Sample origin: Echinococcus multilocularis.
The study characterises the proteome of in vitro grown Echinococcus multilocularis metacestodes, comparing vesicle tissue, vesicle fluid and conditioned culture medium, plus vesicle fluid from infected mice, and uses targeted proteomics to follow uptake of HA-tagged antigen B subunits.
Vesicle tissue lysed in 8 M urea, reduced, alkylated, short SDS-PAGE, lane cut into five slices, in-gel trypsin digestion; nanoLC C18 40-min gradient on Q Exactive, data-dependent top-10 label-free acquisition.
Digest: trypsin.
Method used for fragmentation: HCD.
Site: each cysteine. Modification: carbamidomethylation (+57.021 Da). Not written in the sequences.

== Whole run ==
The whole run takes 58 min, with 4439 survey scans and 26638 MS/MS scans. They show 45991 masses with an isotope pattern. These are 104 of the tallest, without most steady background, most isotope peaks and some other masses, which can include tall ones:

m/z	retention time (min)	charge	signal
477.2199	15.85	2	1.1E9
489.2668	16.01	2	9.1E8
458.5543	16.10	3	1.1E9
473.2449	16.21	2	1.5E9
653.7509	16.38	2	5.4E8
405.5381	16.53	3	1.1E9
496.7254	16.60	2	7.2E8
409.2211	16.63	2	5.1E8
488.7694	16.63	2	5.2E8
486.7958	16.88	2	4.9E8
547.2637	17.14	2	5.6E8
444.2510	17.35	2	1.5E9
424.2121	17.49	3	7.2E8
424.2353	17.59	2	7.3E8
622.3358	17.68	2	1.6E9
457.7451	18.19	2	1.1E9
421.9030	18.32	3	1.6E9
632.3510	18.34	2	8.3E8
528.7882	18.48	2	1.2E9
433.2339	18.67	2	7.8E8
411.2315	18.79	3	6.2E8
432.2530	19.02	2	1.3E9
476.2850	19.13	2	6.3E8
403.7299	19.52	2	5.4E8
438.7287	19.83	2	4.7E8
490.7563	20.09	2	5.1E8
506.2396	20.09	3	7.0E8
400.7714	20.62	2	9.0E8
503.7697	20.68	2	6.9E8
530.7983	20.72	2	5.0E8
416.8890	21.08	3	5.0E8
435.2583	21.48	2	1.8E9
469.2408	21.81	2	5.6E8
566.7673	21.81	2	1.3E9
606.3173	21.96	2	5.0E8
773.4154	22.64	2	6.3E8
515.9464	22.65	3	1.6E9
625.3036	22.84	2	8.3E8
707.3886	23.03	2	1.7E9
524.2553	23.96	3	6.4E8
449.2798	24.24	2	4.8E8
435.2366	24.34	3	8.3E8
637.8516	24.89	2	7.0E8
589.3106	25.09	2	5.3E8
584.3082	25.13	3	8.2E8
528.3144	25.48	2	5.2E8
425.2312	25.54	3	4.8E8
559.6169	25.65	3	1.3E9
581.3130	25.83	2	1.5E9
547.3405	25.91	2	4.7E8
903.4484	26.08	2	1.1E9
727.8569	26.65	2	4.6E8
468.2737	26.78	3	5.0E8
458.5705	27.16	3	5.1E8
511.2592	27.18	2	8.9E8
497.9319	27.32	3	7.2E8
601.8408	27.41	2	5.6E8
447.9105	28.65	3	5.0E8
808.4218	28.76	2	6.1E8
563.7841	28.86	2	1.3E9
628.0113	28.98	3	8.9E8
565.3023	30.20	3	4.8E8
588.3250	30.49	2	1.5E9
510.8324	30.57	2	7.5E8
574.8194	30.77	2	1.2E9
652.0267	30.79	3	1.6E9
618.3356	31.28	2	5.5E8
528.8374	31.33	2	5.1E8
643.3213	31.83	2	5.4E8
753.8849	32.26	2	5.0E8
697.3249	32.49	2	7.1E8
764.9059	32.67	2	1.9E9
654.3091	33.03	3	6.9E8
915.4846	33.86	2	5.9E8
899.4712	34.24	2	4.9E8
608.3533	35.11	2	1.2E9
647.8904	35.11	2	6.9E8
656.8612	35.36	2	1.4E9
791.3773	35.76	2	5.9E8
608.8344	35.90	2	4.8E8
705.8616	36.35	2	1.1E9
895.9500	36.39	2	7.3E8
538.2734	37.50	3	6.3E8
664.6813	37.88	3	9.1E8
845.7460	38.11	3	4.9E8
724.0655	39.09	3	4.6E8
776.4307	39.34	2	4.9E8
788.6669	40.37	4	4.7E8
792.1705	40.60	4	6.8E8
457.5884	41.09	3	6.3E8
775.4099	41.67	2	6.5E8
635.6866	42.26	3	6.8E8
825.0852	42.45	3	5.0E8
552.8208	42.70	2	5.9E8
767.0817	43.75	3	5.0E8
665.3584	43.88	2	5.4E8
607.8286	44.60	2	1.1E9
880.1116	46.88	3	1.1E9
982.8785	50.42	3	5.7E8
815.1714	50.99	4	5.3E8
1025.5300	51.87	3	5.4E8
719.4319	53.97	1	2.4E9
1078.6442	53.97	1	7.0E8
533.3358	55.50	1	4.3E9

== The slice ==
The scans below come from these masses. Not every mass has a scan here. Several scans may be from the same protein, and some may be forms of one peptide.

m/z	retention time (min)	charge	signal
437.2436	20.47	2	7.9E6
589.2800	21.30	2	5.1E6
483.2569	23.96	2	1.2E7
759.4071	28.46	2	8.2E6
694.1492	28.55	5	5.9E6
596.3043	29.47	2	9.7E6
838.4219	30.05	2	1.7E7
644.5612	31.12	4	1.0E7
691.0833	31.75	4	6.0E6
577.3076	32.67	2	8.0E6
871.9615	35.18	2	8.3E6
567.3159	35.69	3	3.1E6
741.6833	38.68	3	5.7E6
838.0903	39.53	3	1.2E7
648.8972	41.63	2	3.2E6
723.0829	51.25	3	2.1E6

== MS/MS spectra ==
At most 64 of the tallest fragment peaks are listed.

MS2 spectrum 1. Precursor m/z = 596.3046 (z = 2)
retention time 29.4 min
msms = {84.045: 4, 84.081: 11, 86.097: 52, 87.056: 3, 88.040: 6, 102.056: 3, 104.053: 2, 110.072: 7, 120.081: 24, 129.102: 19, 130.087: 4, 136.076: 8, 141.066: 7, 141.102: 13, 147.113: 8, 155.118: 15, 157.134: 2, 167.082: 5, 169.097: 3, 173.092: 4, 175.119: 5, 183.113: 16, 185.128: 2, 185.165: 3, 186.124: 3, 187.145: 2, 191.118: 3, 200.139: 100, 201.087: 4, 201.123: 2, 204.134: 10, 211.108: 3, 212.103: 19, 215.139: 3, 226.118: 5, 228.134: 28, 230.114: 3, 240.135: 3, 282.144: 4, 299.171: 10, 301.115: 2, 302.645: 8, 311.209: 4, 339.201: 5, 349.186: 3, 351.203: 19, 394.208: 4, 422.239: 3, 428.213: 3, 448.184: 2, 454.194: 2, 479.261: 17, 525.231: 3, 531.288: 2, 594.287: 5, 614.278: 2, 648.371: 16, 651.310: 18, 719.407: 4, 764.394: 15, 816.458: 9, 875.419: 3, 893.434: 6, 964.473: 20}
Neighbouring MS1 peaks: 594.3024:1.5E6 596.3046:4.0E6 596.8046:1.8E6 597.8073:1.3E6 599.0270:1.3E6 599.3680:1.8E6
Top candidate: NIAELGDGAFGK
Conf.: firm, 99%
Protein: STE20 serine:threonine protein kinase (EmuJ_001193000, A0A068Y0R9)
Assignments: 147.113 -> y(1), 204.134 -> y(2), 351.203 -> y(3), 422.239 -> y(4), 479.261 -> y(5), 594.287 -> y(6), 651.310 -> y(7), 764.394 -> y(8), 893.434 -> y(9), 964.473 -> y(10), 228.134 -> b(2), 299.171 -> b(3), 428.213 -> b(4), 129.102 -> y(1)-H2O, 130.087 -> y(1)-NH3, 186.124 -> y(2)-H2O, 875.419 -> y(9)-H2O, 211.108 -> b(2)-NH3, 282.144 -> b(3)-NH3, 87.056 -> a(1), 200.139 -> a(2), 157.134 -> int. IA-CO, 173.092 -> int. AE-CO, 185.128 -> int. IA, 201.087 -> int. AE, 301.115 -> int. GDGA, 84.045 -> immonium E-H2O, 84.081 -> immonium K-NH3, 86.097 -> immonium L/I, 88.040 -> immonium D, 102.056 -> immonium E, 120.081 -> immonium F

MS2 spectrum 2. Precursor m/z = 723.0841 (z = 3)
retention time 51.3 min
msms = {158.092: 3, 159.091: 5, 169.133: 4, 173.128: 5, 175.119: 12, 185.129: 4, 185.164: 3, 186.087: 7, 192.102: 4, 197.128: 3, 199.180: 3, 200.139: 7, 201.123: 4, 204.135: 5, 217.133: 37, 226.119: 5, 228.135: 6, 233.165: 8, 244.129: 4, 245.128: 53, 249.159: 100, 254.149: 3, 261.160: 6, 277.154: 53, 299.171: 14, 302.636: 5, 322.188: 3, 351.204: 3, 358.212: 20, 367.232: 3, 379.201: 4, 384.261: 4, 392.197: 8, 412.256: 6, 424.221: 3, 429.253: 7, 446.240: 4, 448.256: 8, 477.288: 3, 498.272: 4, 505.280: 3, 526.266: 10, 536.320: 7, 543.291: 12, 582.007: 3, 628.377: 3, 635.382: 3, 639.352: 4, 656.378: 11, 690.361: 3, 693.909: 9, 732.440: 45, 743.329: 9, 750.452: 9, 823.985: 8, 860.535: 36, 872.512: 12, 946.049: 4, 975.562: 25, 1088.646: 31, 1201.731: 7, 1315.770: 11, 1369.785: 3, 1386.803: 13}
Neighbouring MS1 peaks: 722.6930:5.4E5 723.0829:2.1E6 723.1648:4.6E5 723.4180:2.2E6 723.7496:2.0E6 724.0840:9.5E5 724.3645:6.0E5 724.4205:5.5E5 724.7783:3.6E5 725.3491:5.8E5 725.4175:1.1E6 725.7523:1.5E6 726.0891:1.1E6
Top candidate: YLFPFIANIIDKPVTLFR
Conf.: firm, 99%
Protein: XK-related protein (EmuJ_000096100, A0A087VYK4)
Assignments: 175.119 -> y(1), 322.188 -> y(2), 536.320 -> y(4), 635.382 -> y(5), 732.440 -> y(6), 860.535 -> y(7), 975.562 -> y(8), 1088.646 -> y(9), 1201.731 -> y(10), 1315.770 -> y(11), 1386.803 -> y(12), 693.909 -> y(12)++, 750.452 -> y(13)++, 823.985 -> y(14)++, 872.512 -> y(15)++, 582.007 -> y(15)+++, 946.049 -> y(16)++, 277.154 -> b(2), 424.221 -> b(3), 158.092 -> y(1)-NH3, 358.212 -> y(6)-NH3++, 1369.785 -> y(12)-NH3, 249.159 -> a(2), 169.133 -> int. PV-CO, 173.128 -> int. VT-CO, 185.129 -> int. IA, 186.087 -> int. AN, 197.128 -> int. PV, 200.139 -> int. NI-CO, 201.123 -> int. VT, 217.133 -> int. FP-CO, 228.135 -> int. NI, 233.165 -> int. LF-CO, 244.129 -> int. DK, 245.128 -> int. FP, 261.160 -> int. LF, 299.171 -> int. IAN, 392.197 -> int. FPF, 412.256 -> int. IANI, 446.240 -> int. FIAN, 505.280 -> int. LFPF, 543.291 -> int. PFIAN, 656.378 -> int. PFIANI

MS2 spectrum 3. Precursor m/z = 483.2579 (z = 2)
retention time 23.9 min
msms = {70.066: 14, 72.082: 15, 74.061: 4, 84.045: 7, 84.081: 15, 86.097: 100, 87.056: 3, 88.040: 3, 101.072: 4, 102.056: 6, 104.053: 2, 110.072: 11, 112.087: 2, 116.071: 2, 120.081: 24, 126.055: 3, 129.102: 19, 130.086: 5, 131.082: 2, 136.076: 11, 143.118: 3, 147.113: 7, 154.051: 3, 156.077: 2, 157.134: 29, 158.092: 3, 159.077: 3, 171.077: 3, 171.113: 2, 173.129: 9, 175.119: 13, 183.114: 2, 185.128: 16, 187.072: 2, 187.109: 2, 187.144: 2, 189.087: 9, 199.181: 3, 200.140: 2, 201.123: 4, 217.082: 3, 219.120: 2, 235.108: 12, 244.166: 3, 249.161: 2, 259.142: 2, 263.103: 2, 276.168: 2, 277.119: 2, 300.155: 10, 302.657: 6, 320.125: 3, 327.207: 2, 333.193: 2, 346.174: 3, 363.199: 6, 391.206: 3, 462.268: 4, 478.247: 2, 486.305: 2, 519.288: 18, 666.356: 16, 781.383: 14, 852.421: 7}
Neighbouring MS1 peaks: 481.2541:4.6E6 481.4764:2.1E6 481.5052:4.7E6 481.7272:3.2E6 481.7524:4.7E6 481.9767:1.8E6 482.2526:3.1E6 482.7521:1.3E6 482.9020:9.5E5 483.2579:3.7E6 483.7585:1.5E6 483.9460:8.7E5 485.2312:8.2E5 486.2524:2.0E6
Top candidate: LADFGVSTR
Conf.: firm, 99%
Protein: STE20 serine:threonine protein kinase (EmuJ_001193000, A0A068Y0R9)
Assignments: 175.119 -> y(1), 276.168 -> y(2), 363.199 -> y(3), 462.268 -> y(4), 519.288 -> y(5), 666.356 -> y(6), 781.383 -> y(7), 852.421 -> y(8), 185.128 -> b(2), 300.155 -> b(3), 158.092 -> y(1)-NH3, 259.142 -> y(2)-NH3, 346.174 -> y(3)-NH3, 157.134 -> a(2), 159.077 -> int. AD-CO, 171.077 -> int. ST-H2O, 187.072 -> int. AD, 187.109 -> int. VS, 189.087 -> int. ST, 235.108 -> int. DF-CO, 263.103 -> int. DF, 320.125 -> int. DFG, 72.082 -> immonium V, 74.061 -> immonium T, 86.097 -> immonium L/I, 88.040 -> immonium D, 112.087 -> immonium R-NH3, 120.081 -> immonium F

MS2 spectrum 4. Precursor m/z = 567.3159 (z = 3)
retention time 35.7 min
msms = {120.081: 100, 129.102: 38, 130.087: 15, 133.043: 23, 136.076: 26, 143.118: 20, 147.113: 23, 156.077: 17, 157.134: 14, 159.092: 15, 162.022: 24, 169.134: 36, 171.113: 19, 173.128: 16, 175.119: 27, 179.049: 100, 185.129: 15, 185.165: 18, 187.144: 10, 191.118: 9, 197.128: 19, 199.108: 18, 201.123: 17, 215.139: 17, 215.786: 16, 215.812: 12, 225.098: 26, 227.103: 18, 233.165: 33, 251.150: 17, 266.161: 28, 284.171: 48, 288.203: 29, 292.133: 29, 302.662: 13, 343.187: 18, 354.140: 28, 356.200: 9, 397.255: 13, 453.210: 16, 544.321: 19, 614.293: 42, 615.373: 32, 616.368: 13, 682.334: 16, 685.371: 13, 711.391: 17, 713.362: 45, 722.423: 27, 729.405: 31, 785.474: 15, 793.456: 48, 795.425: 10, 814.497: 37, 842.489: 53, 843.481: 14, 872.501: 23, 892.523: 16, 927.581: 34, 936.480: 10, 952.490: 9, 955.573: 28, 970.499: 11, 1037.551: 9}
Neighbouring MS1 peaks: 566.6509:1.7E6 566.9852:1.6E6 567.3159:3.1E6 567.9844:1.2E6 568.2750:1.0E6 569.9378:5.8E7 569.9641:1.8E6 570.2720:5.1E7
Top candidate: FISHEVISGLAFLHK isolated at M+2
Conf.: good, 90%
Protein: STE20 serine:threonine protein kinase (EmuJ_001193000, A0A068Y0R9)
Assignments: 147.113 -> y(1), 284.171 -> y(2), 397.255 -> y(3), 544.321 -> y(4), 785.474 -> y(7), 872.501 -> y(8), 614.293 -> b(5), 713.362 -> b(6), 970.499 -> b(9), 129.102 -> y(1)-H2O, 130.087 -> y(1)-NH3, 266.161 -> y(2)-H2O, 952.490 -> b(9)-H2O, 233.165 -> a(2), 685.371 -> a(6), 354.140 -> int. SHE, 453.210 -> int. SHEV, 120.081 -> immonium F

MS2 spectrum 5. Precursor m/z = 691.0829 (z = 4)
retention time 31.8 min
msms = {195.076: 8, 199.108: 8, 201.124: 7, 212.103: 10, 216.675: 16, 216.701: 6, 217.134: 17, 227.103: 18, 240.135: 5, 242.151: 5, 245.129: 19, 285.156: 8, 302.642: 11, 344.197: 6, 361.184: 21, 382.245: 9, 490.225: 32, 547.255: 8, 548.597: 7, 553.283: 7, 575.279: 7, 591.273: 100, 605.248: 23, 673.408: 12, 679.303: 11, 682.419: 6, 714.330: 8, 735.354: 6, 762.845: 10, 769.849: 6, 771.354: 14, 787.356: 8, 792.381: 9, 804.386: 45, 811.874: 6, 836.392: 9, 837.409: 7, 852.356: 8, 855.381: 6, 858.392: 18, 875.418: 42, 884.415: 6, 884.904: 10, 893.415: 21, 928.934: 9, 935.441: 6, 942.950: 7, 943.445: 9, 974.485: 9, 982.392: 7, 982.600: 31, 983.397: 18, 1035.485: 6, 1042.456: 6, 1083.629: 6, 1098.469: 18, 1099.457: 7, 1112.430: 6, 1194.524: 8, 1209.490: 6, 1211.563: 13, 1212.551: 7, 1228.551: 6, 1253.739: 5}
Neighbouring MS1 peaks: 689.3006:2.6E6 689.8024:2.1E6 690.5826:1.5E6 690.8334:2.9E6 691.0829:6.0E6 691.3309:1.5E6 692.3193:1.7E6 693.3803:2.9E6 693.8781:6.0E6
Top candidate: NPGQRPSMDDLKSDPFVANVTEADR isolated at M+2
Conf.: firm, 99%
Protein: STE20 serine:threonine protein kinase (EmuJ_001193000, A0A068Y0R9)
Assignments: 361.184 -> y(3), 490.225 -> y(4), 591.273 -> y(5), 804.386 -> y(7), 875.418 -> y(8), 974.485 -> y(9), 212.103 -> b(2), 553.283 -> b(5), 1098.469 -> b(10), 1211.563 -> b(11), 771.354 -> b(14)++, 893.415 -> b(16)++, 942.950 -> b(17)++, 1035.485 -> b(19)++, 787.356 -> y(7)-NH3, 858.392 -> y(8)-NH3, 195.076 -> b(2)-NH3, 1194.524 -> b(11)-NH3, 762.845 -> b(14)-NH3++, 884.415 -> b(16)-H2O++, 884.904 -> b(16)-NH3++, 201.124 -> int. VT, 217.134 -> int. PF-CO, 245.129 -> int. PF, 285.156 -> int. VAN, 344.197 -> int. PFV, 943.445 -> b(17)++ isotope

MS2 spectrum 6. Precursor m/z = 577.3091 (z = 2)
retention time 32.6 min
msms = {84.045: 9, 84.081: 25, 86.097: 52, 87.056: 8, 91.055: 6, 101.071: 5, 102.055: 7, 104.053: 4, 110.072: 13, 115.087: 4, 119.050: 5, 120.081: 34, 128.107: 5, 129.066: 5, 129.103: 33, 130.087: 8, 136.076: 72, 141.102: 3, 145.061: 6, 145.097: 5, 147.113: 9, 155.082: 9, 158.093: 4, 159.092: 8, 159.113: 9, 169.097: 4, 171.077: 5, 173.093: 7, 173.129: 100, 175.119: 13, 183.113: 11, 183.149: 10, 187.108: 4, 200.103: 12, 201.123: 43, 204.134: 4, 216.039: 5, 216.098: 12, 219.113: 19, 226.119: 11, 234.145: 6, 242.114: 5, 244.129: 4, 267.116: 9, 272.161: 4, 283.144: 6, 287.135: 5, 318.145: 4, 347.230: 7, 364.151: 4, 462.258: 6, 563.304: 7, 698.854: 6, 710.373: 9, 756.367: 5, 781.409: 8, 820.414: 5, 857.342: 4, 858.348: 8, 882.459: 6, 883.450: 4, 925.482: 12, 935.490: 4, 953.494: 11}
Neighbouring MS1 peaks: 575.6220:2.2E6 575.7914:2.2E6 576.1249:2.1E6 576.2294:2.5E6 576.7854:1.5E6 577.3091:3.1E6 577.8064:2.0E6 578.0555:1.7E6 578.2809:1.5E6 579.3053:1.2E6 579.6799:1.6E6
Top candidate: SIATAFTDLSK
Conf.: firm, 99%
Protein: XK-related protein (EmuJ_000096100, A0A087VYK4)
Assignments: 147.113 -> y(1), 234.145 -> y(2), 347.230 -> y(3), 462.258 -> y(4), 563.304 -> y(5), 710.373 -> y(6), 781.409 -> y(7), 882.459 -> y(8), 953.494 -> y(9), 201.123 -> b(2), 272.161 -> b(3), 129.103 -> y(1)-H2O, 130.087 -> y(1)-NH3, 935.490 -> y(9)-H2O, 183.113 -> b(2)-H2O, 173.129 -> a(2), 145.097 -> int. AT-CO, 155.082 -> int. AT-H2O, 173.093 -> int. AT, 219.113 -> int. AF, 226.119 -> int. ATA-H2O, 244.129 -> int. ATA, 364.151 -> int. FTD, 84.081 -> immonium K-NH3, 86.097 -> immonium L/I, 120.081 -> immonium F

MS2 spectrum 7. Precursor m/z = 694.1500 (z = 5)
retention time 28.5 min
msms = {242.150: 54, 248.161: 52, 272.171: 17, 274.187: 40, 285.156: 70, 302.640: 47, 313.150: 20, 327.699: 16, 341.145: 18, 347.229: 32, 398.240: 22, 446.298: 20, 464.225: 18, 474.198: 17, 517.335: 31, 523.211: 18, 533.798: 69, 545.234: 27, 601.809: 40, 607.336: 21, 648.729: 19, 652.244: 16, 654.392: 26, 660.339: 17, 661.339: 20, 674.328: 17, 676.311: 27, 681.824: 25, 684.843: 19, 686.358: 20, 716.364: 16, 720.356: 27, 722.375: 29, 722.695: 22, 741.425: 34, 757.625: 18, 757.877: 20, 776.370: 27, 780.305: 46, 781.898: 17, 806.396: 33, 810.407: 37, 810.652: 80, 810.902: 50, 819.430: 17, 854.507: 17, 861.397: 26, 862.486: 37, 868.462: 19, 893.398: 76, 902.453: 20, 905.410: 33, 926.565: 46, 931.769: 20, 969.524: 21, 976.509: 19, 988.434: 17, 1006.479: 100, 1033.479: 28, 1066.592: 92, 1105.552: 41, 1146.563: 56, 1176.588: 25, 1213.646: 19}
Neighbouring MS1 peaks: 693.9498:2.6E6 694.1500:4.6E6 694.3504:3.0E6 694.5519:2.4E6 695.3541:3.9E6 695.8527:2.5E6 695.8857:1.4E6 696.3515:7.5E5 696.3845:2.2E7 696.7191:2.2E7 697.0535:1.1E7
Top candidate: no peptide assigned

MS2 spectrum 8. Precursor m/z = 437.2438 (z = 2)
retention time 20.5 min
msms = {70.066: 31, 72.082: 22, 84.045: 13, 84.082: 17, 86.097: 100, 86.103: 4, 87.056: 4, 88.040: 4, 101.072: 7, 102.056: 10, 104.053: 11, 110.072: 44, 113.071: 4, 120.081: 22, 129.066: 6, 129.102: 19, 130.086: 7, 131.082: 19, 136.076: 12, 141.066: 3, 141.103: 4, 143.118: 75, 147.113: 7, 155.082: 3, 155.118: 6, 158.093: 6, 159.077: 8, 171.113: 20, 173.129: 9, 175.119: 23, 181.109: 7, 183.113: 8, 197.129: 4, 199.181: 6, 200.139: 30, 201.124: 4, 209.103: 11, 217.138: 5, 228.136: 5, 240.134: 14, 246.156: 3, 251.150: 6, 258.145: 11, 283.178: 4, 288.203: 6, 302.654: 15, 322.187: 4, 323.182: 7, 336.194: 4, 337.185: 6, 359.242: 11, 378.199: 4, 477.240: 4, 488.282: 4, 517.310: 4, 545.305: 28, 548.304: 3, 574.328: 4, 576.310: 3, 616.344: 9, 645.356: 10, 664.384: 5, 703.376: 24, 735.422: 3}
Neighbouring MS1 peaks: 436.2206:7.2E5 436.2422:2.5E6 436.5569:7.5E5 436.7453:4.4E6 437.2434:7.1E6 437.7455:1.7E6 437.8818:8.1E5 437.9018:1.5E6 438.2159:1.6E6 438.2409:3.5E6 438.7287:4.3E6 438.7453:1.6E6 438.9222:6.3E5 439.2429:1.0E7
Top candidate: GLSAGELAR
Conf.: firm, 99%
Protein: XK-related protein (EmuJ_000096100, A0A087VYK4)
Assignments: 175.119 -> y(1), 246.156 -> y(2), 359.242 -> y(3), 488.282 -> y(4), 545.305 -> y(5), 616.344 -> y(6), 703.376 -> y(7), 171.113 -> b(2), 258.145 -> b(3), 158.093 -> y(1)-NH3, 240.134 -> b(3)-H2O, 143.118 -> a(2), 101.072 -> int. AG-CO, 129.066 -> int. AG, 131.082 -> int. SA-CO, 141.066 -> int. SA-H2O, 159.077 -> int. SA, 173.129 -> int. LS-CO, 183.113 -> int. LS-H2O, 201.124 -> int. LS, 84.045 -> immonium E-H2O, 86.097 -> immonium L/I, 102.056 -> immonium E

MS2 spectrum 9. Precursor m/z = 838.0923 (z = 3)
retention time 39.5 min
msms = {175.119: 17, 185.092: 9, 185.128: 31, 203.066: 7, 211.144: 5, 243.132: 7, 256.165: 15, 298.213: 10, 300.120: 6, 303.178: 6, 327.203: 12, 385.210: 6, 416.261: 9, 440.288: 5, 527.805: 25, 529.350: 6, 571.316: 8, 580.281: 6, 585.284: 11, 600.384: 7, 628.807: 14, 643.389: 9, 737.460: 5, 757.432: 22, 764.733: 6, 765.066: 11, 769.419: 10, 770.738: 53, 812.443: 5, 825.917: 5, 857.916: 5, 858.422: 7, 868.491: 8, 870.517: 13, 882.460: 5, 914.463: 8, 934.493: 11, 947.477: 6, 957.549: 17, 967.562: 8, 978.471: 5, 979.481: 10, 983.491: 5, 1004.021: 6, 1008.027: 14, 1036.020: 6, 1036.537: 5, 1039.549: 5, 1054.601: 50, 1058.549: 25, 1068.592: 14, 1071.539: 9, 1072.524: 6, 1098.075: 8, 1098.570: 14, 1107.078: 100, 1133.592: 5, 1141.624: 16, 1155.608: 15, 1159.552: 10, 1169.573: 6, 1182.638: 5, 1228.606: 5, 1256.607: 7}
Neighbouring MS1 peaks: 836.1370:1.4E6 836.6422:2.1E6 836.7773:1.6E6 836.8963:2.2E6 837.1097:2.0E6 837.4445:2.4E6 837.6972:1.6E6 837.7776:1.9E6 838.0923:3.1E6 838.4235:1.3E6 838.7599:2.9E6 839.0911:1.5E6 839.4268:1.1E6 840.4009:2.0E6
Top candidate: SDPPTFSRPEAWSPSLNNLLQR
Conf.: firm, 99%
Protein: STE20 serine:threonine protein kinase (EmuJ_001193000, A0A068Y0R9)
Assignments: 175.119 -> y(1), 303.178 -> y(2), 416.261 -> y(3), 529.350 -> y(4), 643.389 -> y(5), 757.432 -> y(6), 870.517 -> y(7), 957.549 -> y(8), 1054.601 -> y(9), 527.805 -> y(9)++, 1141.624 -> y(10), 571.316 -> y(10)++, 934.493 -> y(16)++, 1008.027 -> y(17)++, 1058.549 -> y(18)++, 1107.078 -> y(19)++, 1155.608 -> y(20)++, 770.738 -> y(20)+++, 203.066 -> b(2), 300.120 -> b(3), 1169.573 -> b(21)++, 882.460 -> y(15)-NH3++, 1098.075 -> y(19)-H2O++, 1098.570 -> y(19)-NH3++, 185.092 -> int. SP, 385.210 -> int. SPSL

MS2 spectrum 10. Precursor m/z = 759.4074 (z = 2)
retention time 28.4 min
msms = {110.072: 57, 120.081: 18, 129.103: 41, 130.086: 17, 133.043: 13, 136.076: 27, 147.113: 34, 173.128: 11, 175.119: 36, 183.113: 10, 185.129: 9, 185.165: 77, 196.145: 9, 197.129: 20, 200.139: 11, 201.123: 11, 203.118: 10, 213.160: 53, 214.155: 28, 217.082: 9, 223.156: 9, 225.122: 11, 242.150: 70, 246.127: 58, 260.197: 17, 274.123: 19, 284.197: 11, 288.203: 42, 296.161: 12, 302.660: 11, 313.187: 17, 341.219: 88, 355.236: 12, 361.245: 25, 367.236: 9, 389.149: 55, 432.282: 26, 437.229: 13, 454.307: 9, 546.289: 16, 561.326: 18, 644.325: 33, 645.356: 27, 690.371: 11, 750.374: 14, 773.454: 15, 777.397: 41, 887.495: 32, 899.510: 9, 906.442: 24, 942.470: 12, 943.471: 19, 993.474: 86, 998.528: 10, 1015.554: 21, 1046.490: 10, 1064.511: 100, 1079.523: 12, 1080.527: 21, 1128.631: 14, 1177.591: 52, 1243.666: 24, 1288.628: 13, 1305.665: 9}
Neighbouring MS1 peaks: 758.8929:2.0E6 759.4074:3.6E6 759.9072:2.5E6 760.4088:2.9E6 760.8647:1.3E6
Top candidate: VLQLASESEEATLK
Conf.: firm, 99%
Protein: XK-related protein (EmuJ_000096100, A0A087VYK4)
Assignments: 147.113 -> y(1), 260.197 -> y(2), 361.245 -> y(3), 432.282 -> y(4), 561.326 -> y(5), 690.371 -> y(6), 777.397 -> y(7), 906.442 -> y(8), 993.474 -> y(9), 1064.511 -> y(10), 1177.591 -> y(11), 1305.665 -> y(12), 213.160 -> b(2), 341.219 -> b(3), 454.307 -> b(4), 129.103 -> y(1)-H2O, 130.086 -> y(1)-NH3, 1288.628 -> y(12)-NH3, 644.325 -> y(12)-H2O++, 185.165 -> a(2), 185.129 -> int. LA, 214.155 -> int. LQ-CO, 217.082 -> int. SE, 242.150 -> int. LQ, 313.187 -> int. QLA, 355.236 -> int. LQL

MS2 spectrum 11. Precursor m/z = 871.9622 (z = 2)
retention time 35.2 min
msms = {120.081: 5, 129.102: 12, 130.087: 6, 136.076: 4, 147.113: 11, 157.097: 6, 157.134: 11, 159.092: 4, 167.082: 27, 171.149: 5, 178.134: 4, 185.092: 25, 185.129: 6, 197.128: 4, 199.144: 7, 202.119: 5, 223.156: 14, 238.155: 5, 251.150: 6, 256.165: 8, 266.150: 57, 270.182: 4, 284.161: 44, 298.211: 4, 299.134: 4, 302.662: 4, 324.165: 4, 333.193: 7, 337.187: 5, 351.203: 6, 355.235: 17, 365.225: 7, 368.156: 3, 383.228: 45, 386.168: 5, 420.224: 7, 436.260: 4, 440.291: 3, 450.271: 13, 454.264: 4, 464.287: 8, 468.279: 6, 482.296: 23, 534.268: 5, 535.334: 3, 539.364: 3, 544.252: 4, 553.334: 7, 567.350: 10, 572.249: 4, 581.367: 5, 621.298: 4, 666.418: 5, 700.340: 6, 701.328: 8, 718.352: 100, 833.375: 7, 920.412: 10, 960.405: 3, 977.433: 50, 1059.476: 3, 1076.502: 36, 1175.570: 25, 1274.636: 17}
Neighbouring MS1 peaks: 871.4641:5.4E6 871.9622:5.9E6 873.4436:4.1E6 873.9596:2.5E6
Top candidate: ALPSVVVVGSDPSNSWK isolated at M+1
Conf.: firm, 99%
Protein: STE20 serine:threonine protein kinase (EmuJ_001193000, A0A068Y0R9)
Assignments: 147.113 -> y(1), 333.193 -> y(2), 420.224 -> y(3), 534.268 -> y(4), 621.298 -> y(5), 718.352 -> y(6), 833.375 -> y(7), 920.412 -> y(8), 977.433 -> y(9), 1076.502 -> y(10), 1175.570 -> y(11), 1274.636 -> y(12), 185.129 -> b(2), 468.279 -> b(5), 567.350 -> b(6), 666.418 -> b(7), 129.102 -> y(1)-H2O, 130.087 -> y(1)-NH3, 700.340 -> y(6)-H2O, 701.328 -> y(6)-NH3, 960.405 -> y(9)-NH3, 1059.476 -> y(10)-NH3, 351.203 -> b(4)-H2O, 450.271 -> b(5)-H2O, 157.134 -> a(2), 157.097 -> int. VG, 167.082 -> int. PS-H2O, 171.149 -> int. VV-CO, 185.092 -> int. PS, 199.144 -> int. VV, 256.165 -> int. VVG, 266.150 -> int. PSV-H2O, 284.161 -> int. PSV, 298.211 -> int. VVV, 299.134 -> int. PSN, 355.235 -> int. VVVG, 383.228 -> int. PSVV, 386.168 -> int. PSNS, 482.296 -> int. PSVVV, 572.249 -> int. PSNSW, 581.367 -> int. PSVVVV, 159.092 -> immonium W

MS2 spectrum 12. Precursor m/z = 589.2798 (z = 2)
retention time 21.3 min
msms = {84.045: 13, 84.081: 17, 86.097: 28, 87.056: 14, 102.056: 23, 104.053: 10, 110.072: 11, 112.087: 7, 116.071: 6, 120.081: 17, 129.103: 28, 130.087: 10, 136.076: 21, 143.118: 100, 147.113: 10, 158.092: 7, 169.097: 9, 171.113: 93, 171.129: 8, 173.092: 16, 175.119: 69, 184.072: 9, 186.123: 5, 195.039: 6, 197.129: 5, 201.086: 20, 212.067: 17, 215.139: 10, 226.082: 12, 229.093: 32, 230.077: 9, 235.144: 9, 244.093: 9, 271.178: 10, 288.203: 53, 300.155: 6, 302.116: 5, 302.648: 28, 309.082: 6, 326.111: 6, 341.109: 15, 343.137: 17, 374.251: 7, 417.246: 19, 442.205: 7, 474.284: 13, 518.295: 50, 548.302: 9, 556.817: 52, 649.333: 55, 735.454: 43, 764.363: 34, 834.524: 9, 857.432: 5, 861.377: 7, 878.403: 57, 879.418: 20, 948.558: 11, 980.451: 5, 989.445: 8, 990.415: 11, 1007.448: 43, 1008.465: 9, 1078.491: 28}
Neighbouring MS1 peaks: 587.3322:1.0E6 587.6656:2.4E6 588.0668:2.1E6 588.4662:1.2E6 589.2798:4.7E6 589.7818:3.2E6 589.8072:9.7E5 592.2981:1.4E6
Top candidate: VAENDMTELR
Conf.: firm, 99%
Protein: XK-related protein (EmuJ_000096100, A0A087VYK4)
Assignments: 175.119 -> y(1), 288.203 -> y(2), 417.246 -> y(3), 518.295 -> y(4), 649.333 -> y(5), 764.363 -> y(6), 878.403 -> y(7), 1007.448 -> y(8), 1078.491 -> y(9), 171.113 -> b(2), 300.155 -> b(3), 158.092 -> y(1)-NH3, 271.178 -> y(2)-NH3, 861.377 -> y(7)-NH3, 989.445 -> y(8)-H2O, 990.415 -> y(8)-NH3, 143.118 -> a(2), 173.092 -> int. AE-CO, 201.086 -> int. AE, 226.082 -> int. EN-H2O, 230.077 -> int. ND, 244.093 -> int. EN, 84.045 -> immonium E-H2O, 86.097 -> immonium L/I, 87.056 -> immonium N, 102.056 -> immonium E, 104.053 -> immonium M, 112.087 -> immonium R-NH3

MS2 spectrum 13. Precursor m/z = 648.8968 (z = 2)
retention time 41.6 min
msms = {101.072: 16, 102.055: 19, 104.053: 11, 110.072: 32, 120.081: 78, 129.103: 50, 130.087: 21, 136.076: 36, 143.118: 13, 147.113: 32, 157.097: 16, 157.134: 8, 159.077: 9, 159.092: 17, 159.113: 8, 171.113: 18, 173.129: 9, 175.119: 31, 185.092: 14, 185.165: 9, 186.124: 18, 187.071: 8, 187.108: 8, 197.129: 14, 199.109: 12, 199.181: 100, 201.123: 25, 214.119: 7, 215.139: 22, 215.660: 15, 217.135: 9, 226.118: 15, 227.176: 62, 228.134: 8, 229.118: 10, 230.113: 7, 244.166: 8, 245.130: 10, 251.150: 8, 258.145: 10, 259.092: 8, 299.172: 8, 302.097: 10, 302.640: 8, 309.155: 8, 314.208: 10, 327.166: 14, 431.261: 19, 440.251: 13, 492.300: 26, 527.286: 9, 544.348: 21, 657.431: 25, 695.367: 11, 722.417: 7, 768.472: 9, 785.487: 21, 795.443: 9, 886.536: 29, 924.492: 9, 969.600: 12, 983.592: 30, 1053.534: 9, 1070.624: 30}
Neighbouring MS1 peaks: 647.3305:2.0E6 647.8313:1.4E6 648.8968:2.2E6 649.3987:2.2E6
Top candidate: LLSPTQLLNAVK
Conf.: firm, 99%
Protein: XK-related protein (EmuJ_000096100, A0A087VYK4)
Assignments: 147.113 -> y(1), 431.261 -> y(4), 544.348 -> y(5), 657.431 -> y(6), 785.487 -> y(7), 886.536 -> y(8), 983.592 -> y(9), 492.300 -> y(9)++, 1070.624 -> y(10), 227.176 -> b(2), 314.208 -> b(3), 129.103 -> y(1)-H2O, 130.087 -> y(1)-NH3, 199.181 -> a(2), 299.172 -> int. LNA, 309.155 -> int. PTQ-H2O, 327.166 -> int. PTQ, 440.251 -> int. PTQL, 101.072 -> immonium Q

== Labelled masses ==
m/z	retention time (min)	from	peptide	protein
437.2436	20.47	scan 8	GLSAGELAR	XK-related protein (A0A087VYK4)
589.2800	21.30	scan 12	VAENDMTELR	XK-related protein (A0A087VYK4)
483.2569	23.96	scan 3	LADFGVSTR	STE20 serine:threonine protein kinase (A0A068Y0R9)
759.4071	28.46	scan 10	VLQLASESEEATLK	XK-related protein (A0A087VYK4)
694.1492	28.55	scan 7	unknown	-
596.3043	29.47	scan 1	NIAELGDGAFGK	STE20 serine:threonine protein kinase (A0A068Y0R9)
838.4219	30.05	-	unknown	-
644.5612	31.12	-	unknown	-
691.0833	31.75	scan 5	NPGQRPSMDDLKSDPFVANVTEADR isolated at M+2	STE20 serine:threonine protein kinase (A0A068Y0R9)
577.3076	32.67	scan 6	SIATAFTDLSK	XK-related protein (A0A087VYK4)
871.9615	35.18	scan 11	ALPSVVVVGSDPSNSWK isolated at M+1	STE20 serine:threonine protein kinase (A0A068Y0R9)
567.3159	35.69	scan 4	FISHEVISGLAFLHK isolated at M+2	STE20 serine:threonine protein kinase (A0A068Y0R9)
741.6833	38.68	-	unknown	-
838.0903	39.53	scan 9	SDPPTFSRPEAWSPSLNNLLQR	STE20 serine:threonine protein kinase (A0A068Y0R9)
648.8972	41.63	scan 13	LLSPTQLLNAVK	XK-related protein (A0A087VYK4)
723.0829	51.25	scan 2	YLFPFIANIIDKPVTLFR	XK-related protein (A0A087VYK4)

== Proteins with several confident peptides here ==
- Scans 1, 3, 4, 5, 9 and 11: 6 peptides of STE20 serine:threonine protein kinase (EmuJ_001193000, A0A068Y0R9). These scans cover residues 34-62, 149-163, 186-194, 265-286 and 291-315 of its 1040 residues.
- Scans 2, 6, 8, 10, 12 and 13: 6 peptides of XK-related protein (EmuJ_000096100, A0A087VYK4). These scans cover residues 89-100, 185-195, 224-233, 338-351, 364-372 and 451-468 of its 1331 residues.